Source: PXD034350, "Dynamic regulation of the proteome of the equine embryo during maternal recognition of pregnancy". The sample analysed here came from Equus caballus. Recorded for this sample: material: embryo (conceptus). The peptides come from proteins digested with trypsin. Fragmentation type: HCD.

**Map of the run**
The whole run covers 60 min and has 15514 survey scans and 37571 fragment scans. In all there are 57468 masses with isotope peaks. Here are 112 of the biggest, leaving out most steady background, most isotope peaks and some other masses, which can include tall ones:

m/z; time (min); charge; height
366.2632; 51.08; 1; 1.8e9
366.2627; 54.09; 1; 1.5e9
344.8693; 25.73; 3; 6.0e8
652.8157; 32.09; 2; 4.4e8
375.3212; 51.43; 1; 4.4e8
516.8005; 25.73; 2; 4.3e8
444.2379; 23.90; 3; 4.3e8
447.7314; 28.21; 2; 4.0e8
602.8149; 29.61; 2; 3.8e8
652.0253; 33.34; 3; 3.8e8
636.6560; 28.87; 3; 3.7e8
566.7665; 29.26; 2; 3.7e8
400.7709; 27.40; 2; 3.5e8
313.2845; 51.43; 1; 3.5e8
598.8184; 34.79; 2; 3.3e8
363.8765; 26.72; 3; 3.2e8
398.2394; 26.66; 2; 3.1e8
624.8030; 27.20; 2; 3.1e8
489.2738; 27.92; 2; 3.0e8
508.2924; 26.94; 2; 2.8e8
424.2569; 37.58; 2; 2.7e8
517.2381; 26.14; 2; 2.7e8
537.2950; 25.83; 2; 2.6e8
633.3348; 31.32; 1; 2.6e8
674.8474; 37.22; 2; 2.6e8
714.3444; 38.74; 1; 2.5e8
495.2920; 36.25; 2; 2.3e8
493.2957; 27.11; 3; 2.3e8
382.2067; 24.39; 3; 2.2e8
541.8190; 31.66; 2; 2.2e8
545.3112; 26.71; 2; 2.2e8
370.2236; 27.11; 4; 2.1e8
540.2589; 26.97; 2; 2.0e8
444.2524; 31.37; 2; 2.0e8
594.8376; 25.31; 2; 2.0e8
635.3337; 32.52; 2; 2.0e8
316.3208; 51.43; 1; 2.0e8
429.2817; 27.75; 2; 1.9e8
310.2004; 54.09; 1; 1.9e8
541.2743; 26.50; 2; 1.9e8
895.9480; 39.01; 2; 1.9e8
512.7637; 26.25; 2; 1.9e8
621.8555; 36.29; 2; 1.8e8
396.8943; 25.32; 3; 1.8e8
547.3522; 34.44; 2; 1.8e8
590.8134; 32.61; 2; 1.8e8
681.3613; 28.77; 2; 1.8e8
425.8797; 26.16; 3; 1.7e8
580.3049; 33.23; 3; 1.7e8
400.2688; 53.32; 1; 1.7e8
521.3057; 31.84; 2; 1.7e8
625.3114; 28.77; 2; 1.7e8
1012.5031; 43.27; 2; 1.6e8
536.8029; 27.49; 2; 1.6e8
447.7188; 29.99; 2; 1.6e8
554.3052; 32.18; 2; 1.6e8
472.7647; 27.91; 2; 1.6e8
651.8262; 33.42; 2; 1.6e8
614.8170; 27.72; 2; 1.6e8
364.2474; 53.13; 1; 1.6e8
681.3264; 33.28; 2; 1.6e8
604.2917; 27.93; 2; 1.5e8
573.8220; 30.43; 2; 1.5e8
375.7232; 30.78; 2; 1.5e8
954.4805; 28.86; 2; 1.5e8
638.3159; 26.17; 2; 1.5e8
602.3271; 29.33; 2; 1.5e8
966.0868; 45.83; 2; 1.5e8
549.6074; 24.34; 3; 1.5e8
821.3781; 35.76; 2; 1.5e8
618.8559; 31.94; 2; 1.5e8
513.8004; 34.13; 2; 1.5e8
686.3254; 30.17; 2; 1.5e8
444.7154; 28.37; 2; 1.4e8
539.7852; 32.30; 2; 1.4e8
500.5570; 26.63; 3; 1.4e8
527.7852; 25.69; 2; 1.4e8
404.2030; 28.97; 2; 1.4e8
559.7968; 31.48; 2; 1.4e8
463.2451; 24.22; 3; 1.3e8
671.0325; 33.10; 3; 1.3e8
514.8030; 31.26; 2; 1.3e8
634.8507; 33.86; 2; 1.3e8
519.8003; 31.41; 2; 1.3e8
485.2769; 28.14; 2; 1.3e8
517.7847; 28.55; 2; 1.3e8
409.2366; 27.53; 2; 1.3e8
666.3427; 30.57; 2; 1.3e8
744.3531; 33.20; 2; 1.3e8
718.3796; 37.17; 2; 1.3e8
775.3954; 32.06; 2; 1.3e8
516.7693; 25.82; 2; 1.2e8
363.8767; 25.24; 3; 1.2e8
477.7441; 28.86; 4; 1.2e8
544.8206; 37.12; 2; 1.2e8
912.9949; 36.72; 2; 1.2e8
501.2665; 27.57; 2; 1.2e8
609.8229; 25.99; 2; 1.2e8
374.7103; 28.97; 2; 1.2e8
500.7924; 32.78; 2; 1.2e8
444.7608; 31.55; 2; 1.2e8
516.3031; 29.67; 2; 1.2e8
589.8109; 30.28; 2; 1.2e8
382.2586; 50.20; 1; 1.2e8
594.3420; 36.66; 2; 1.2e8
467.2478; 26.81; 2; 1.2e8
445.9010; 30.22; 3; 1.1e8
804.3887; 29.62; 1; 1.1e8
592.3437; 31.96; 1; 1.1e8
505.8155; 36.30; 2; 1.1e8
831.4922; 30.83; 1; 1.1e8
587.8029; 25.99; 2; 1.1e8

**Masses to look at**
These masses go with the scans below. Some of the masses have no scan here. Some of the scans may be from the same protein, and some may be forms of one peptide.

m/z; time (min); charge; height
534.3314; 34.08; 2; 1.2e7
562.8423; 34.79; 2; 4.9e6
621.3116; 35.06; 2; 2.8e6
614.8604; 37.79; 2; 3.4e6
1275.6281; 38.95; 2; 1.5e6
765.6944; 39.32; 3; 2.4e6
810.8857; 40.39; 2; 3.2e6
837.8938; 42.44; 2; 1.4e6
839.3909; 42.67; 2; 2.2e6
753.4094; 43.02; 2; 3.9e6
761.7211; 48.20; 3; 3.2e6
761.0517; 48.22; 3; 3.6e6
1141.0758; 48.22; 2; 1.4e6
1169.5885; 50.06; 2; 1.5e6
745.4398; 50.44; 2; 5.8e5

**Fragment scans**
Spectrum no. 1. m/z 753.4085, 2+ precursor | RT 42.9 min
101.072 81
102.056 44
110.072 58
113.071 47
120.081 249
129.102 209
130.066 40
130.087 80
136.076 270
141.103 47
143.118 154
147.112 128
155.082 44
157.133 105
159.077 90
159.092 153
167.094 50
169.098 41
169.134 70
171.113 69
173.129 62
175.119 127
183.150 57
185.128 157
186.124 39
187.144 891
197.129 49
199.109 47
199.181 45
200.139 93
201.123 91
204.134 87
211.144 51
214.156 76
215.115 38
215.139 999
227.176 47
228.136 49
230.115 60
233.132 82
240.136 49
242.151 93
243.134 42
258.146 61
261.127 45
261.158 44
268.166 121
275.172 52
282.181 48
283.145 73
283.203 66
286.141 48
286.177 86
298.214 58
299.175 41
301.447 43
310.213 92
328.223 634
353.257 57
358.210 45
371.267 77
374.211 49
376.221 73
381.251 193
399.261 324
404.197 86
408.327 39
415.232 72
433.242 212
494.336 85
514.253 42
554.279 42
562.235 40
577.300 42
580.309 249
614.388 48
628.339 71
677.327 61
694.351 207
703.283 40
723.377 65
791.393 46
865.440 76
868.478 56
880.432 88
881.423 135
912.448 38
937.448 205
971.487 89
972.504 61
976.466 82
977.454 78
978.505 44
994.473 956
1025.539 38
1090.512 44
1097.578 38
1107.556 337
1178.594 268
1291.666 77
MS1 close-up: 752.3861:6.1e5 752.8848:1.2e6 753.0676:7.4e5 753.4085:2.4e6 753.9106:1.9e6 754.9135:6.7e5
Best hit: TLLAIGGWNFGTQK
Assignment confidence: 0.99
From: Chitotriosidase-1 (CHIT1, F7AJP3)
Matched peaks: 147.11 is y1, 275.17 is y2, 376.22 is y3, 433.24 is y4, 580.31 is y5, 694.35 is y6, 880.43 is y7, 937.45 is y8, 994.47 is y9, 1107.56 is y10, 554.28 is y10^2+, 1178.59 is y11, 1291.67 is y12, 215.14 is b2, 328.22 is b3, 399.26 is b4, 129.10 is y1-18, 130.09 is y1-17, 258.15 is y2-17, 358.21 is y3-18, 415.23 is y4-18, 677.33 is y6-17, 976.47 is y9-18, 977.45 is y9-17, 197.13 is b2-18, 310.21 is b3-18, 381.25 is b4-18, 494.34 is b5-18, 187.14 is a2, 371.27 is a4, 143.12 is IG-28 internal, 157.13 is LA-28 internal, 159.08 is GT internal, 171.11 is IG internal, 185.13 is LA internal, 199.18 is LL-28 internal, 227.18 is LL internal, 228.14 is IGG internal, 230.12 is TQ internal, 242.15 is AIG internal, 298.21 is LLA internal, 101.07 is imm Q, 120.08 is imm F, 159.09 is imm W

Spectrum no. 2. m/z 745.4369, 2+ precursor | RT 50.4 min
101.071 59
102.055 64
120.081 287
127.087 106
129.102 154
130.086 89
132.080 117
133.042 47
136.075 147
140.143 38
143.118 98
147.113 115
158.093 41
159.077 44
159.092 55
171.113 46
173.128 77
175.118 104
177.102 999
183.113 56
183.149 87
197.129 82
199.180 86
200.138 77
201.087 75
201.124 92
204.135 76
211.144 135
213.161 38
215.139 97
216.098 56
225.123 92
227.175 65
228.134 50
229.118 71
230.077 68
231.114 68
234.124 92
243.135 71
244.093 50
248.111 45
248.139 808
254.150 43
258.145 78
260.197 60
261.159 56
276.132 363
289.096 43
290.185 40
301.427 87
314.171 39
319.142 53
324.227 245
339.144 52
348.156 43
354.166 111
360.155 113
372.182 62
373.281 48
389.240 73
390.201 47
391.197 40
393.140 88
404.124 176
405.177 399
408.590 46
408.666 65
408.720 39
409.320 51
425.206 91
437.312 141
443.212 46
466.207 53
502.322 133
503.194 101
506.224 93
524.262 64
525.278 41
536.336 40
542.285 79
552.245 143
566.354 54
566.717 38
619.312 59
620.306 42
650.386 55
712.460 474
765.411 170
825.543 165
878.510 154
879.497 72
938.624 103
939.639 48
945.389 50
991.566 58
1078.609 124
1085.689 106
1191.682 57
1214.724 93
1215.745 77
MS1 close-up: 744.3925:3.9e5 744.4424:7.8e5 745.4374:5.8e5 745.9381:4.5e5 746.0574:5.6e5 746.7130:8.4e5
Best hit: (+57.02)-FAEFLLPLLIEK
Assignment confidence: 0.75
From: MMS19 nucleotide excision repair protein (MMS19, A0A9L0SKH9), if the peptide is right
Matched peaks: 147.11 is y1, 389.24 is y3, 502.32 is y4, 712.46 is y6, 825.54 is y7, 938.62 is y8, 1085.69 is y9, 276.13 is b2, 405.18 is b3, 552.25 is b4, 1214.72 is b10, 129.10 is y1-18, 130.09 is y1-17, 258.15 is y2-18, 177.10 is a1, 248.14 is a2, 183.15 is LP-28 internal, 199.18 is LL-28 internal, 201.09 is AE internal, 211.14 is LP internal, 215.14 is IE-28 internal, 225.12 is IE-18 internal, 227.18 is LL internal, 243.14 is IE internal, 261.16 is FL internal, 324.23 is LLP internal, 348.16 is AEF internal, 390.20 is EFL internal, 437.31 is LLPL internal, 566.35 is PLLIE internal, 102.06 is imm E, 120.08 is imm F

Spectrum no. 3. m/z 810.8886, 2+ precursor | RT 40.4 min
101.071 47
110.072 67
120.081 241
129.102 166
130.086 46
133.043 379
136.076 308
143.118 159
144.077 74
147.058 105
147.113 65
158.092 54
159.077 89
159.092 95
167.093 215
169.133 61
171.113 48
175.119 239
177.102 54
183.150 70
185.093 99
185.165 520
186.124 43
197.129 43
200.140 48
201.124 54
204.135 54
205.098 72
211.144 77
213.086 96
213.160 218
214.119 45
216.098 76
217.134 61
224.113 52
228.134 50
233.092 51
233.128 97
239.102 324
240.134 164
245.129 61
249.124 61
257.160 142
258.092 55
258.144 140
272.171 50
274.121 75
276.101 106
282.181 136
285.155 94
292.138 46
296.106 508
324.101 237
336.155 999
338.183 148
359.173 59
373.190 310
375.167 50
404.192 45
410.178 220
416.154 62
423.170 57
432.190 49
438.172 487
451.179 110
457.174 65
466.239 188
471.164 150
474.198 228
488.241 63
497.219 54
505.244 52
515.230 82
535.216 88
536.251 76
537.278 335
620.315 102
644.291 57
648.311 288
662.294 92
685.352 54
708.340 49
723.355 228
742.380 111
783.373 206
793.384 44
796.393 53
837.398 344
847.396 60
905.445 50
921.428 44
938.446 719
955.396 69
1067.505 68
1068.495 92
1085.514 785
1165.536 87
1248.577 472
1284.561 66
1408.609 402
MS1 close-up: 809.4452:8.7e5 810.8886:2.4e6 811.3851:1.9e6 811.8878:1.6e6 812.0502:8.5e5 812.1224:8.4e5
Best hit: LVC(+57.02)YFTNWAQYR
Assignment confidence: 0.90
From: Chitotriosidase-1 (CHIT1, F7AJP3)
Matched peaks: 175.12 is y1, 338.18 is y2, 466.24 is y3, 537.28 is y4, 723.36 is y5, 837.40 is y6, 938.45 is y7, 1085.51 is y8, 1248.58 is y9, 1408.61 is y10, 213.16 is b2, 373.19 is b3, 536.25 is b4, 158.09 is y1-17, 921.43 is y7-17, 1067.51 is y8-18, 1068.50 is y8-17, 185.17 is a2, 423.17 is VC(+57.02)Y internal, 101.07 is imm Q, 120.08 is imm F, 133.04 is imm C(cam), 136.08 is imm Y, 159.09 is imm W

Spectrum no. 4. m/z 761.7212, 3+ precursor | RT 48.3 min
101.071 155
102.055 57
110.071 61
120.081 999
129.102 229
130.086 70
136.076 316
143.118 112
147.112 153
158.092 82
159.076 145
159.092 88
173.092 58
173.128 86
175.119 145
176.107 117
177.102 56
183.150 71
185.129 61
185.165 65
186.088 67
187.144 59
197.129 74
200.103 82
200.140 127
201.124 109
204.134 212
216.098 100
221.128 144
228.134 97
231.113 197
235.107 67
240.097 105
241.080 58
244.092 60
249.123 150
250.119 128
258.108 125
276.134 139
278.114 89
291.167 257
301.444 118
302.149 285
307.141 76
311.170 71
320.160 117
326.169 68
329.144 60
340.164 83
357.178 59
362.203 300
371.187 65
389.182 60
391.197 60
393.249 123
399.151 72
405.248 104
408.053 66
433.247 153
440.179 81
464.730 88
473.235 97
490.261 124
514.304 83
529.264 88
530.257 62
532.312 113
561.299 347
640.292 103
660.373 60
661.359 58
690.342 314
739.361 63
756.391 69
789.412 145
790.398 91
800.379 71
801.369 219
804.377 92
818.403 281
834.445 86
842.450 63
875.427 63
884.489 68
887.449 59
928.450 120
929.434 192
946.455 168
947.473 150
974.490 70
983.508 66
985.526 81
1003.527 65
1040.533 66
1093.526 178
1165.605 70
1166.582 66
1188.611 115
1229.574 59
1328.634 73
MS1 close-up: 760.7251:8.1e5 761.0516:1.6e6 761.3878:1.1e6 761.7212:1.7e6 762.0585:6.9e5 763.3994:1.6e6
Best hit: FTALVQELTNAFQQEAQASGK as its M+2 isotope
Assignment confidence: 0.99
From: Chitotriosidase-1 (CHIT1, F7AJP3)
Matched peaks: 147.11 is y1, 204.13 is y2, 291.17 is y3, 362.20 is y4, 490.26 is y5, 561.30 is y6, 690.34 is y7, 818.40 is y8, 946.46 is y9, 1093.53 is y10, 875.43 is y16^2+, 249.12 is b2, 320.16 is b3, 433.25 is b4, 532.31 is b5, 660.37 is b6, 789.41 is b7, 1188.61 is b11, 129.10 is y1-18, 130.09 is y1-17, 173.09 is y4-17^2+, 473.24 is y5-17, 800.38 is y8-18, 801.37 is y8-17, 928.45 is y9-18, 929.43 is y9-17, 464.73 is y9-18^2+, 231.11 is b2-18, 302.15 is b3-18, 514.30 is b5-18, 884.49 is b8-18, 985.53 is b9-18, 221.13 is a2, 405.25 is a4, 158.09 is NA-28 internal, 159.08 is AS internal, 185.13 is AL internal, 186.09 is NA internal, 200.10 is AQ internal, 200.14 is VQ-28 internal, 216.10 is TN internal, 228.13 is VQ internal, 240.10 is QE-18 internal, 258.11 is QE internal, 276.13 is FQ internal, 329.14 is QEA internal, 357.18 is VQE internal, 101.07 is imm Q, 102.06 is imm E, 120.08 is imm F

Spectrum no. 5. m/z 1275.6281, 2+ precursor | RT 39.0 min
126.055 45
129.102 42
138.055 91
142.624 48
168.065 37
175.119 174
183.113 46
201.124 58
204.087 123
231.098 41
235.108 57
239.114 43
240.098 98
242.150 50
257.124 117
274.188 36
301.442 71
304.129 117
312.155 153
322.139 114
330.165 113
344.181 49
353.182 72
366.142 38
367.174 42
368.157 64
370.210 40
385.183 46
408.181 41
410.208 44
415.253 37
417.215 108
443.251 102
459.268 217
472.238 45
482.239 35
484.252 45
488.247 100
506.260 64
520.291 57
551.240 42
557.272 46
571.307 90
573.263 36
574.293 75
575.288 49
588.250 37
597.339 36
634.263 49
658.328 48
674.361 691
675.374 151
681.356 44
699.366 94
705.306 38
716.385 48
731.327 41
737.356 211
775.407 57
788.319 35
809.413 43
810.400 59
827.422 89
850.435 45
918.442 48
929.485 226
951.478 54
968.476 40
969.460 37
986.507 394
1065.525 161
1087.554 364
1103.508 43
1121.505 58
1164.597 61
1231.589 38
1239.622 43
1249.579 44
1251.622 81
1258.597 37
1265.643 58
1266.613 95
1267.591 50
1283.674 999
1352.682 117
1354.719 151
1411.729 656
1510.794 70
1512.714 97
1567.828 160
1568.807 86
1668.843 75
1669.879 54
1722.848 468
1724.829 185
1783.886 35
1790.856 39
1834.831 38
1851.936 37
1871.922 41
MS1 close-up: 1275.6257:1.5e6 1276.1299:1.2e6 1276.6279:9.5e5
Best hit: SFSLASSSDTGVGAPVTGPGTPGPFTR
Assignment confidence: 0.99
From: Chitotriosidase-1 (CHIT1, F7AJP3)
Matched peaks: 175.12 is y1, 520.29 is y4, 674.36 is y6, 775.41 is y7, 929.49 is y9, 986.51 is y10, 1087.55 is y11, 1283.67 is y13, 1354.72 is y14, 1411.73 is y15, 1510.79 is y16, 1567.83 is y17, 1783.89 is y19, 235.11 is b2, 322.14 is b3, 506.26 is b5, 1267.59 is b14, 304.13 is b3-18, 417.22 is b4-18, 488.25 is b5-18, 575.29 is b6-18, 1121.51 is b12-18, 1249.58 is b14-18, 1266.61 is precursor-18^2+, 183.11 is SL-18 internal, 201.12 is SL internal, 353.18 is PGTP internal

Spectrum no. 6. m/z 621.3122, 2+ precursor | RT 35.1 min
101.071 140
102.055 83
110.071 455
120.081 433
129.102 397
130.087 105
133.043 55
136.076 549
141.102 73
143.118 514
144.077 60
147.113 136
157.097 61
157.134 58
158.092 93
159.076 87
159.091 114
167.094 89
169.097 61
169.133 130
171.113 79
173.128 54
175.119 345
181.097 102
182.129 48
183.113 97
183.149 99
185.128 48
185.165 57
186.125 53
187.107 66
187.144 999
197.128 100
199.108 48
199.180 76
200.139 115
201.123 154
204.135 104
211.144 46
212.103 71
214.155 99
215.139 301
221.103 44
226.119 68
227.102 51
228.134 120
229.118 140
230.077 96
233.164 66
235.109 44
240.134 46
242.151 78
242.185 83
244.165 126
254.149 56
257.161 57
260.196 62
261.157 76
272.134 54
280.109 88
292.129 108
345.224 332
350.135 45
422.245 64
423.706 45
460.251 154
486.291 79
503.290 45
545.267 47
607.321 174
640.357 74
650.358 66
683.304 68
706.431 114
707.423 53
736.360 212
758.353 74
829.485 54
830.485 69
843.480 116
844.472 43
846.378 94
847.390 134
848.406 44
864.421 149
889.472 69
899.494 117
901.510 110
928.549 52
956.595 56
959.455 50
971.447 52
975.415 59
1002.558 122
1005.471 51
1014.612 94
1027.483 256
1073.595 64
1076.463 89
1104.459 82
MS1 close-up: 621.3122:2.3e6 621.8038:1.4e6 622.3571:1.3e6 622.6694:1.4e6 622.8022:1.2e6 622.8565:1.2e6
Best hit: TLYQEFN(+0.98)GLR
Assignment confidence: 0.99
From: Chitotriosidase-1 (CHIT1, F7AJP3)
Matched peaks: 175.12 is y1, 345.22 is y3, 460.25 is y4, 607.32 is y5, 736.36 is y6, 864.42 is y7, 1027.48 is y8, 215.14 is b2, 158.09 is y1-17, 847.39 is y7-17, 423.71 is y7-18^2+, 197.13 is b2-18, 187.14 is a2, 101.07 is imm Q, 102.06 is imm E, 120.08 is imm F, 136.08 is imm Y

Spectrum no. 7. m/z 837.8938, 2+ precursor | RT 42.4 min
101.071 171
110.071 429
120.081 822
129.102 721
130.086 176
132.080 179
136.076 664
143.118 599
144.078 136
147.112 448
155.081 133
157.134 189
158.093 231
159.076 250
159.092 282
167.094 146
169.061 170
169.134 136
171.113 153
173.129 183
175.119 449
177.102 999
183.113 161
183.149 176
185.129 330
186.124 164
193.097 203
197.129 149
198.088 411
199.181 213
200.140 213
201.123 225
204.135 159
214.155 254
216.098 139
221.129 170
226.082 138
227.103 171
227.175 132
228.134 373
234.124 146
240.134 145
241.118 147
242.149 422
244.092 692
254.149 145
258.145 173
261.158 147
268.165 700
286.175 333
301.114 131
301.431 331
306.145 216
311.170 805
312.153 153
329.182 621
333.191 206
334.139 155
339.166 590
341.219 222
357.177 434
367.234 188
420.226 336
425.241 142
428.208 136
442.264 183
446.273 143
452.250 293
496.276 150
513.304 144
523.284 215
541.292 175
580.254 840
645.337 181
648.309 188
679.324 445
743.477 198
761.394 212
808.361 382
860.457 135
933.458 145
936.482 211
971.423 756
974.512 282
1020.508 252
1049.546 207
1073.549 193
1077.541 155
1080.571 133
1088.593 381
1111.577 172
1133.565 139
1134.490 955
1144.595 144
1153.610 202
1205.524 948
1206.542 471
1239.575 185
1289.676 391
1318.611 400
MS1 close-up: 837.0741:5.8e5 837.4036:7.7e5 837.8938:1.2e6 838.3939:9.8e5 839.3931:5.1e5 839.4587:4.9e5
Best hit: EGGLLAYYEVC(+57.02)SWK
Assignment confidence: 0.99
From: Chitotriosidase-1 (CHIT1, F7AJP3)
Matched peaks: 147.11 is y1, 333.19 is y2, 420.23 is y3, 580.25 is y4, 679.32 is y5, 808.36 is y6, 971.42 is y7, 1134.49 is y8, 1205.52 is y9, 1318.61 is y10, 244.09 is b3, 357.18 is b4, 541.29 is b6, 129.10 is y1-18, 130.09 is y1-17, 169.06 is b2-18, 226.08 is b3-18, 339.17 is b4-18, 452.25 is b5-18, 523.28 is b6-18, 1077.54 is b10-18, 159.08 is a2, 216.10 is a3, 329.18 is a4, 513.30 is a6, 228.13 is GGL internal, 341.22 is GGLL internal, 136.08 is imm Y, 159.09 is imm W

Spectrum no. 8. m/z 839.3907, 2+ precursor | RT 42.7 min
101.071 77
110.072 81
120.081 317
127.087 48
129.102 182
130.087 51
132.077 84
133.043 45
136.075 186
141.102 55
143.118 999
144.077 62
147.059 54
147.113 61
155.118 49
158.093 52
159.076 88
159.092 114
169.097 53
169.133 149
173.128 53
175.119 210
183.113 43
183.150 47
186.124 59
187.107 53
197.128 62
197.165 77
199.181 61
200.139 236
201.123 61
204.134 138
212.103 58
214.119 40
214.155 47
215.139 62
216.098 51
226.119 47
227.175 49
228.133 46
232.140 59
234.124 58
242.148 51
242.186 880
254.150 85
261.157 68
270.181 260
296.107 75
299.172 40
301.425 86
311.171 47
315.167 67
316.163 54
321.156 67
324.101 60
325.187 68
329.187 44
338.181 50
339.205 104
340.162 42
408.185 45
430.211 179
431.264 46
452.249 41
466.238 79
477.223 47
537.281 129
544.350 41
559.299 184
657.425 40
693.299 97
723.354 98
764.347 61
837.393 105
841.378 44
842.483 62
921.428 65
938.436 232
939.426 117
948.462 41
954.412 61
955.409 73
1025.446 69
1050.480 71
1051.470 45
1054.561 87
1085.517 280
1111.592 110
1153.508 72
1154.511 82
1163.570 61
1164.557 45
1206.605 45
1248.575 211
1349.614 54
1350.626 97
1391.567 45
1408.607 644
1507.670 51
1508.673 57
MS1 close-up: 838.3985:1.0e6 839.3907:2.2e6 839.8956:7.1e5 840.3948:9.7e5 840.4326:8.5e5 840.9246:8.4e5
Compared with scan 3, the neutral mass is about 57.00 Da heavier. Shared peaks include that scan's y3, y4, y5, y6, y7, y8, y9 and y10.
Best hit: (+57.02)-LVC(+57.02)YFTNWAQYR
Assignment confidence: 0.85
From: Chitotriosidase-1 (CHIT1, F7AJP3)
Matched peaks: 175.12 is y1, 338.18 is y2, 466.24 is y3, 537.28 is y4, 723.35 is y5, 837.39 is y6, 938.44 is y7, 1085.52 is y8, 1248.58 is y9, 1408.61 is y10, 1507.67 is y11, 270.18 is b2, 430.21 is b3, 841.38 is b6, 158.09 is y1-17, 321.16 is y2-17, 921.43 is y7-17, 1391.57 is y10-17, 143.12 is a1, 242.19 is a2, 216.10 is TN internal, 296.11 is C(+57.02)Y-28 internal, 324.10 is C(+57.02)Y internal, 101.07 is imm Q, 120.08 is imm F, 133.04 is imm C(cam), 136.08 is imm Y, 159.09 is imm W, 1508.67 is y11 isotope

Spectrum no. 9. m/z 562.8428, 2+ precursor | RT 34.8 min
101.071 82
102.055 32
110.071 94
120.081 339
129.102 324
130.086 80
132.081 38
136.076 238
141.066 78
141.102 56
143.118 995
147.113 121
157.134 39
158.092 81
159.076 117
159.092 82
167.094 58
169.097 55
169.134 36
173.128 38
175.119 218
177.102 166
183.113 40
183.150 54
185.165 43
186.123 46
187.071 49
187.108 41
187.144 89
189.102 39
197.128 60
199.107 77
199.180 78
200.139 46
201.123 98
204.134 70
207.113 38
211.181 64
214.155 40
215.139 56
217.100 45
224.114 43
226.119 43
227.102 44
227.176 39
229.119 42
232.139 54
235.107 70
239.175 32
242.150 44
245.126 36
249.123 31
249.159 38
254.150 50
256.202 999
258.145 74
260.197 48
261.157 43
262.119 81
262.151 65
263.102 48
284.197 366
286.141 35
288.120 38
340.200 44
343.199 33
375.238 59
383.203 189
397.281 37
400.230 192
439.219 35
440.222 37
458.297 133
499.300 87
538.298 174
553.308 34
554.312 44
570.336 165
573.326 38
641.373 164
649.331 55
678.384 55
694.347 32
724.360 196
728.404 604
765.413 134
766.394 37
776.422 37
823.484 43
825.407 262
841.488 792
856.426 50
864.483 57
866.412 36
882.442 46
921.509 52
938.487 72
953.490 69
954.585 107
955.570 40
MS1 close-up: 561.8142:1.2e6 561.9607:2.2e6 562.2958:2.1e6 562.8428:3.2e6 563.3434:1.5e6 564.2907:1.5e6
Best hit: (+57.02)-LLLSAAVPAGR
Assignment confidence: 0.65
From: Chitotriosidase-1 (CHIT1, F7AJP3), if the peptide is right
Matched peaks: 175.12 is y1, 232.14 is y2, 400.23 is y4, 499.30 is y5, 570.34 is y6, 641.37 is y7, 728.40 is y8, 841.49 is y9, 284.20 is b2, 397.28 is b3, 158.09 is y1-17, 383.20 is y4-17, 553.31 is y6-17, 823.48 is y9-18, 143.12 is a1, 256.20 is a2, 141.07 is SA-18 internal, 141.10 is PA-28 internal, 159.08 is SA internal, 169.10 is PA internal, 169.13 is VP-28 internal, 173.13 is LS-28 internal, 183.11 is LS-18 internal, 197.13 is VP internal, 199.18 is LL-28 internal, 201.12 is LS internal, 226.12 is PAG internal, 227.18 is LL internal, 242.15 is AAV internal, 343.20 is LSAA internal

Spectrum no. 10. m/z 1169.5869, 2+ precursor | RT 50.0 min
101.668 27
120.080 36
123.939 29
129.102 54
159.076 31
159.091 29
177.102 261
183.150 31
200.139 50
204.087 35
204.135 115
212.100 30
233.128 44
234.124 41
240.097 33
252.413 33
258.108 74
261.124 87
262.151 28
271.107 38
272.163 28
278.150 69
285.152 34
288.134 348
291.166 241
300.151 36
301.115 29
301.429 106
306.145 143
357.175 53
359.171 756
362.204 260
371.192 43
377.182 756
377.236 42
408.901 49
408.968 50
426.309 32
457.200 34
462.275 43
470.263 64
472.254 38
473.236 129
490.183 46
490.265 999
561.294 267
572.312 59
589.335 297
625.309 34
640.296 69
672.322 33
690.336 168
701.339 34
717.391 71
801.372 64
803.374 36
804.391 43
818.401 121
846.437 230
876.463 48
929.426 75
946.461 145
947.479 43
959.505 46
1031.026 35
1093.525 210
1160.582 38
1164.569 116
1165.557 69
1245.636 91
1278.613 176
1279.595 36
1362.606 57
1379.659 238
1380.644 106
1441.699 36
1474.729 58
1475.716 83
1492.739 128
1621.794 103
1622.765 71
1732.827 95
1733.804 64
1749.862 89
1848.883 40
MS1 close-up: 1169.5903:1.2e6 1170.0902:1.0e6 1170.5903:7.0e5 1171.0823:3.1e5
Best hit: (+57.02)-FTALVQELTNAFQQEAQASGK
Assignment confidence: 0.70
From: Chitotriosidase-1 (CHIT1, F7AJP3), if the peptide is right
Matched peaks: 204.14 is y2, 291.17 is y3, 362.20 is y4, 561.29 is y6, 690.34 is y7, 818.40 is y8, 946.46 is y9, 1093.53 is y10, 1164.57 is y11, 1278.61 is y12, 1379.66 is y13, 1492.74 is y14, 1621.79 is y15, 1749.86 is y16, 306.15 is b2, 377.18 is b3, 490.27 is b4, 589.34 is b5, 717.39 is b6, 846.44 is b7, 959.51 is b8, 1245.64 is b11, 129.10 is y1-18, 473.24 is y5-17, 672.32 is y7-18, 801.37 is y8-17, 929.43 is y9-17, 1474.73 is y14-18, 1475.72 is y14-17, 1732.83 is y16-17, 288.13 is b2-18, 359.17 is b3-18, 472.25 is b4-18, 177.10 is a1, 278.15 is a2, 462.28 is a4, 1160.58 is precursor-18^2+, 159.08 is AS internal, 240.10 is QE-18 internal, 258.11 is QE internal, 357.18 is VQE internal, 371.19 is QEL internal, 470.26 is LVQE internal, 120.08 is imm F

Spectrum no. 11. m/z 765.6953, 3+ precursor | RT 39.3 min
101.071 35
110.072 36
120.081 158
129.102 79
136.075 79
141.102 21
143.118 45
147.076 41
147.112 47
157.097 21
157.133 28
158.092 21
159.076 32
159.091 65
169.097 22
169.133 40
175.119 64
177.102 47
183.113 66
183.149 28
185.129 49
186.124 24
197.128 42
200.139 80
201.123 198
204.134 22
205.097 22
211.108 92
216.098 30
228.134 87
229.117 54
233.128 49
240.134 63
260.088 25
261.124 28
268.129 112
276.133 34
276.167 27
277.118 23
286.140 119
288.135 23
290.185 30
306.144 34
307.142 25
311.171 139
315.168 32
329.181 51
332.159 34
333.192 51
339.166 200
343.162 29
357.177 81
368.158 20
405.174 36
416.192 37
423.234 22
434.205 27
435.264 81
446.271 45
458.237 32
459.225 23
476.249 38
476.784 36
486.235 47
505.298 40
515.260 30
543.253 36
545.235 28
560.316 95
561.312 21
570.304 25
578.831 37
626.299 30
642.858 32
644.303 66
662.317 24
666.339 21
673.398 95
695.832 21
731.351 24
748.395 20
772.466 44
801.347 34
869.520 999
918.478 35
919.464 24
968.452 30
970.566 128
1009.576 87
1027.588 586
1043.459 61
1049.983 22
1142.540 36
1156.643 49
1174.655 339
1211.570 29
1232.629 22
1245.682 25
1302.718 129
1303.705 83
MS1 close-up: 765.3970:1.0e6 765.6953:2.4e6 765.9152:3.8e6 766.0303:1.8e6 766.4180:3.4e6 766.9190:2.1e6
Best hit: VPYAVQGDHWVGFDDVESFK
Assignment confidence: 0.90
From: Chitotriosidase-1 (CHIT1, F7AJP3)
Matched peaks: 147.11 is y1, 1043.46 is y9, 1142.54 is y10, 968.45 is y17^2+, 1049.98 is y18^2+, 197.13 is b2, 129.10 is y1-18, 169.13 is a2, 101.07 is imm Q, 110.07 is imm H, 120.08 is imm F, 136.08 is imm Y, 159.09 is imm W
Probable co-eluting peptide: EVGAFGTPVINLGTR (2+, m/z 765.92): 175.12 is y1, 229.12 is b2, 276.17 is y2, 286.14 is b3, 357.18 is b4, 446.27 is y4, 560.32 is y5, 662.32 is b7, 673.40 is y6, 772.47 is y7, 869.52 is y8, 970.57 is y9, 1027.59 is y10, 1174.66 is y11, 1302.72 is y13

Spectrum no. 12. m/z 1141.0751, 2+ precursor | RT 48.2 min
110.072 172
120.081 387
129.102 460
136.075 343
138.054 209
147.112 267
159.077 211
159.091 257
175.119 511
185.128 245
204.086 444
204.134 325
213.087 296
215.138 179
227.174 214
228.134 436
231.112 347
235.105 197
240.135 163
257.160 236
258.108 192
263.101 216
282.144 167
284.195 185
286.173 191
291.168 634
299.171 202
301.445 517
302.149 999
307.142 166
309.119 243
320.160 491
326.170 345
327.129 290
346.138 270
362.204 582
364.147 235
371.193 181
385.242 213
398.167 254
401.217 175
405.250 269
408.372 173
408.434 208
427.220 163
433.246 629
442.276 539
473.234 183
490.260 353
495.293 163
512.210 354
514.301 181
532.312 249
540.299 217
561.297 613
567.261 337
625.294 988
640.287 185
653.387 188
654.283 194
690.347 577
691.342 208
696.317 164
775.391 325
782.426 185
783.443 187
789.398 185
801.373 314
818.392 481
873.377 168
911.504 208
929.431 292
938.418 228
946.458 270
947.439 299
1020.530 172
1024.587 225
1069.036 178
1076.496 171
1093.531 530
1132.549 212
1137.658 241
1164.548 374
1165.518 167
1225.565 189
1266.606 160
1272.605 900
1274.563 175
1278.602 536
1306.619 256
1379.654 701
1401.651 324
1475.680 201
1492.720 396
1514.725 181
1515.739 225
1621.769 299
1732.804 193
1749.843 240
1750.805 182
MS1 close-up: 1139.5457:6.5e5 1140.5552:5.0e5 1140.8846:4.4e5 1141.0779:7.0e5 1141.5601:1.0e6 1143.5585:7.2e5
Best hit: FTALVQELTNAFQQEAQASGK
Assignment confidence: 0.99
From: Chitotriosidase-1 (CHIT1, F7AJP3)
Matched peaks: 147.11 is y1, 204.13 is y2, 291.17 is y3, 362.20 is y4, 490.26 is y5, 561.30 is y6, 690.35 is y7, 818.39 is y8, 946.46 is y9, 1093.53 is y10, 1164.55 is y11, 1278.60 is y12, 1379.65 is y13, 1492.72 is y14, 1621.77 is y15, 1749.84 is y16, 320.16 is b3, 433.25 is b4, 532.31 is b5, 129.10 is y1-18, 473.23 is y5-17, 801.37 is y8-17, 929.43 is y9-17, 1076.50 is y10-17, 1732.80 is y16-17, 231.11 is b2-18, 302.15 is b3-18, 514.30 is b5-18, 405.25 is a4, 1132.55 is precursor-17^2+, 284.20 is ALV internal, 286.17 is TAL internal, 371.19 is QEL internal, 385.24 is TALV internal, 120.08 is imm F

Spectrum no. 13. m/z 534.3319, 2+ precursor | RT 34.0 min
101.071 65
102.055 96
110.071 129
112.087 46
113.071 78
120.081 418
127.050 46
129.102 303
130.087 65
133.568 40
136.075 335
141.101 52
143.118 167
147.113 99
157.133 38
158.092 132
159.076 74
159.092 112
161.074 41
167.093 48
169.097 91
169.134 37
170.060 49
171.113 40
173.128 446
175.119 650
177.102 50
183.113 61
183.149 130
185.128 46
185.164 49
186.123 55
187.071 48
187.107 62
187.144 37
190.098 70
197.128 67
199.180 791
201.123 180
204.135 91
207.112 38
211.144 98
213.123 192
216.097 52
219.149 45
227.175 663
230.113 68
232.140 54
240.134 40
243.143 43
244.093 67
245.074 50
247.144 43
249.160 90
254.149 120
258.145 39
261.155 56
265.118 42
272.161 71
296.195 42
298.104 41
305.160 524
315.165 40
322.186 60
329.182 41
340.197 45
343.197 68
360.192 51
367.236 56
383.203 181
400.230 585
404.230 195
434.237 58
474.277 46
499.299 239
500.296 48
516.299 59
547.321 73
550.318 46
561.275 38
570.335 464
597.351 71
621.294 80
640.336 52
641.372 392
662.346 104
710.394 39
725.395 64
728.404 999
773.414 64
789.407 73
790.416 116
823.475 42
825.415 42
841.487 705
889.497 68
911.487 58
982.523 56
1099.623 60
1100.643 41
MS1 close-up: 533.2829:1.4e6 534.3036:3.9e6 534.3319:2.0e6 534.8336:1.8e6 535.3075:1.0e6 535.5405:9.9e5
Best hit: LLLSAAVPAGR
Assignment confidence: 0.99
From: Chitotriosidase-1 (CHIT1, F7AJP3)
Matched peaks: 175.12 is y1, 232.14 is y2, 400.23 is y4, 499.30 is y5, 570.34 is y6, 641.37 is y7, 728.40 is y8, 841.49 is y9, 227.18 is b2, 158.09 is y1-17, 383.20 is y4-17, 710.39 is y8-18, 823.48 is y9-18, 199.18 is a2, 141.10 is PA-28 internal, 143.12 is AV-28 internal, 159.08 is SA internal, 169.10 is PA internal, 169.13 is VP-28 internal, 171.11 is AV internal, 173.13 is LS-28 internal, 183.11 is LS-18 internal, 197.13 is VP internal, 201.12 is LS internal, 230.11 is SAA internal, 254.15 is LSA-18 internal, 272.16 is LSA internal, 329.18 is SAAV internal, 343.20 is LSAA internal, 112.09 is imm R-17

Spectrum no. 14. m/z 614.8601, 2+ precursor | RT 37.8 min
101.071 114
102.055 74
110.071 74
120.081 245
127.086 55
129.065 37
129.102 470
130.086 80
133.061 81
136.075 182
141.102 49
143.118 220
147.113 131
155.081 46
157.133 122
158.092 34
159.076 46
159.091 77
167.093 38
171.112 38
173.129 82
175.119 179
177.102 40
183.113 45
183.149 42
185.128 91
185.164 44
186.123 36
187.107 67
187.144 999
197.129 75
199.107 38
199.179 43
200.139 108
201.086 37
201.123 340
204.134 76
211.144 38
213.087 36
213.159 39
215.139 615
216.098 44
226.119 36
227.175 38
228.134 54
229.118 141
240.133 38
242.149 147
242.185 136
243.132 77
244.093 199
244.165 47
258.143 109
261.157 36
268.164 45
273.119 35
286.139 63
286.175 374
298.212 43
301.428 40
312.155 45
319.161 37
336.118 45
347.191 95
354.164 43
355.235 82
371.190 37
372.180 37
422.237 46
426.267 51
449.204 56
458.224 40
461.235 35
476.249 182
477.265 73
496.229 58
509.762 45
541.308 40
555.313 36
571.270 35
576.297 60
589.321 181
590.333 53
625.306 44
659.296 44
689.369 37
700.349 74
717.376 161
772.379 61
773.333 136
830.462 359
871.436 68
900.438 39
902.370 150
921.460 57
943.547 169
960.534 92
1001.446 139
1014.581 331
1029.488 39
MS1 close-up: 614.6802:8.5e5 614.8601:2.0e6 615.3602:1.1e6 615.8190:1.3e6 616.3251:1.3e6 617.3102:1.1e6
Best hit: TLAILQIEAEK
Assignment confidence: 0.99
From: NADH dehydrogenase [ubiquinone] 1 beta subcomplex subunit 5, mitochondrial (NDUFB5, F7CB31)
Matched peaks: 147.11 is y1, 347.19 is y3, 589.32 is y5, 717.38 is y6, 830.46 is y7, 943.55 is y8, 1014.58 is y9, 215.14 is b2, 286.18 is b3, 129.10 is y1-18, 130.09 is y1-17, 258.14 is y2-18, 458.22 is y4-18, 700.35 is y6-17, 197.13 is b2-18, 268.16 is b3-18, 187.14 is a2, 298.21 is LAI internal, 355.24 is ILQ internal, 371.19 is QIE internal, 426.27 is AILQ internal, 101.07 is imm Q, 102.06 is imm E

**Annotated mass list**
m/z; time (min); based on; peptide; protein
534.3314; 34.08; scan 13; LLLSAAVPAGR; CHIT1
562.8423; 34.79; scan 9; (+57.02)-LLLSAAVPAGR (uncertain); CHIT1, if the peptide is right
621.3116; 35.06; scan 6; TLYQEFN(+0.98)GLR; CHIT1
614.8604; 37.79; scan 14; TLAILQIEAEK; NDUFB5
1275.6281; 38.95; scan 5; SFSLASSSDTGVGAPVTGPGTPGPFTR; CHIT1
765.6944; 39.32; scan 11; VPYAVQGDHWVGFDDVESFK; CHIT1
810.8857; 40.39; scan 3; LVC(+57.02)YFTNWAQYR; CHIT1
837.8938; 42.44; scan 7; EGGLLAYYEVC(+57.02)SWK; CHIT1
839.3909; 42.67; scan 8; (+57.02)-LVC(+57.02)YFTNWAQYR; CHIT1
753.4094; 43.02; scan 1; TLLAIGGWNFGTQK; CHIT1
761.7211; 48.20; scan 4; FTALVQELTNAFQQEAQASGK as its M+2 isotope; CHIT1
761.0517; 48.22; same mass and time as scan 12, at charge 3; FTALVQELTNAFQQEAQASGK; CHIT1
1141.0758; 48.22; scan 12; FTALVQELTNAFQQEAQASGK; CHIT1
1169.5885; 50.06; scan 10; (+57.02)-FTALVQELTNAFQQEAQASGK (uncertain); CHIT1, if the peptide is right
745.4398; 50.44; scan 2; (+57.02)-FAEFLLPLLIEK (uncertain); MMS19, if the peptide is right

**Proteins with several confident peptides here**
- Scans 1, 3, 4, 5, 6, 7, 8, 11, 12 and 13: 8 peptides of Chitotriosidase-1 (CHIT1, F7AJP3). These scans cover residues 24-35, 75-84, 92-105, 155-175, 178-188, 270-310 and 322-341 of its 466 residues. Scans 9 and 10 may belong here too.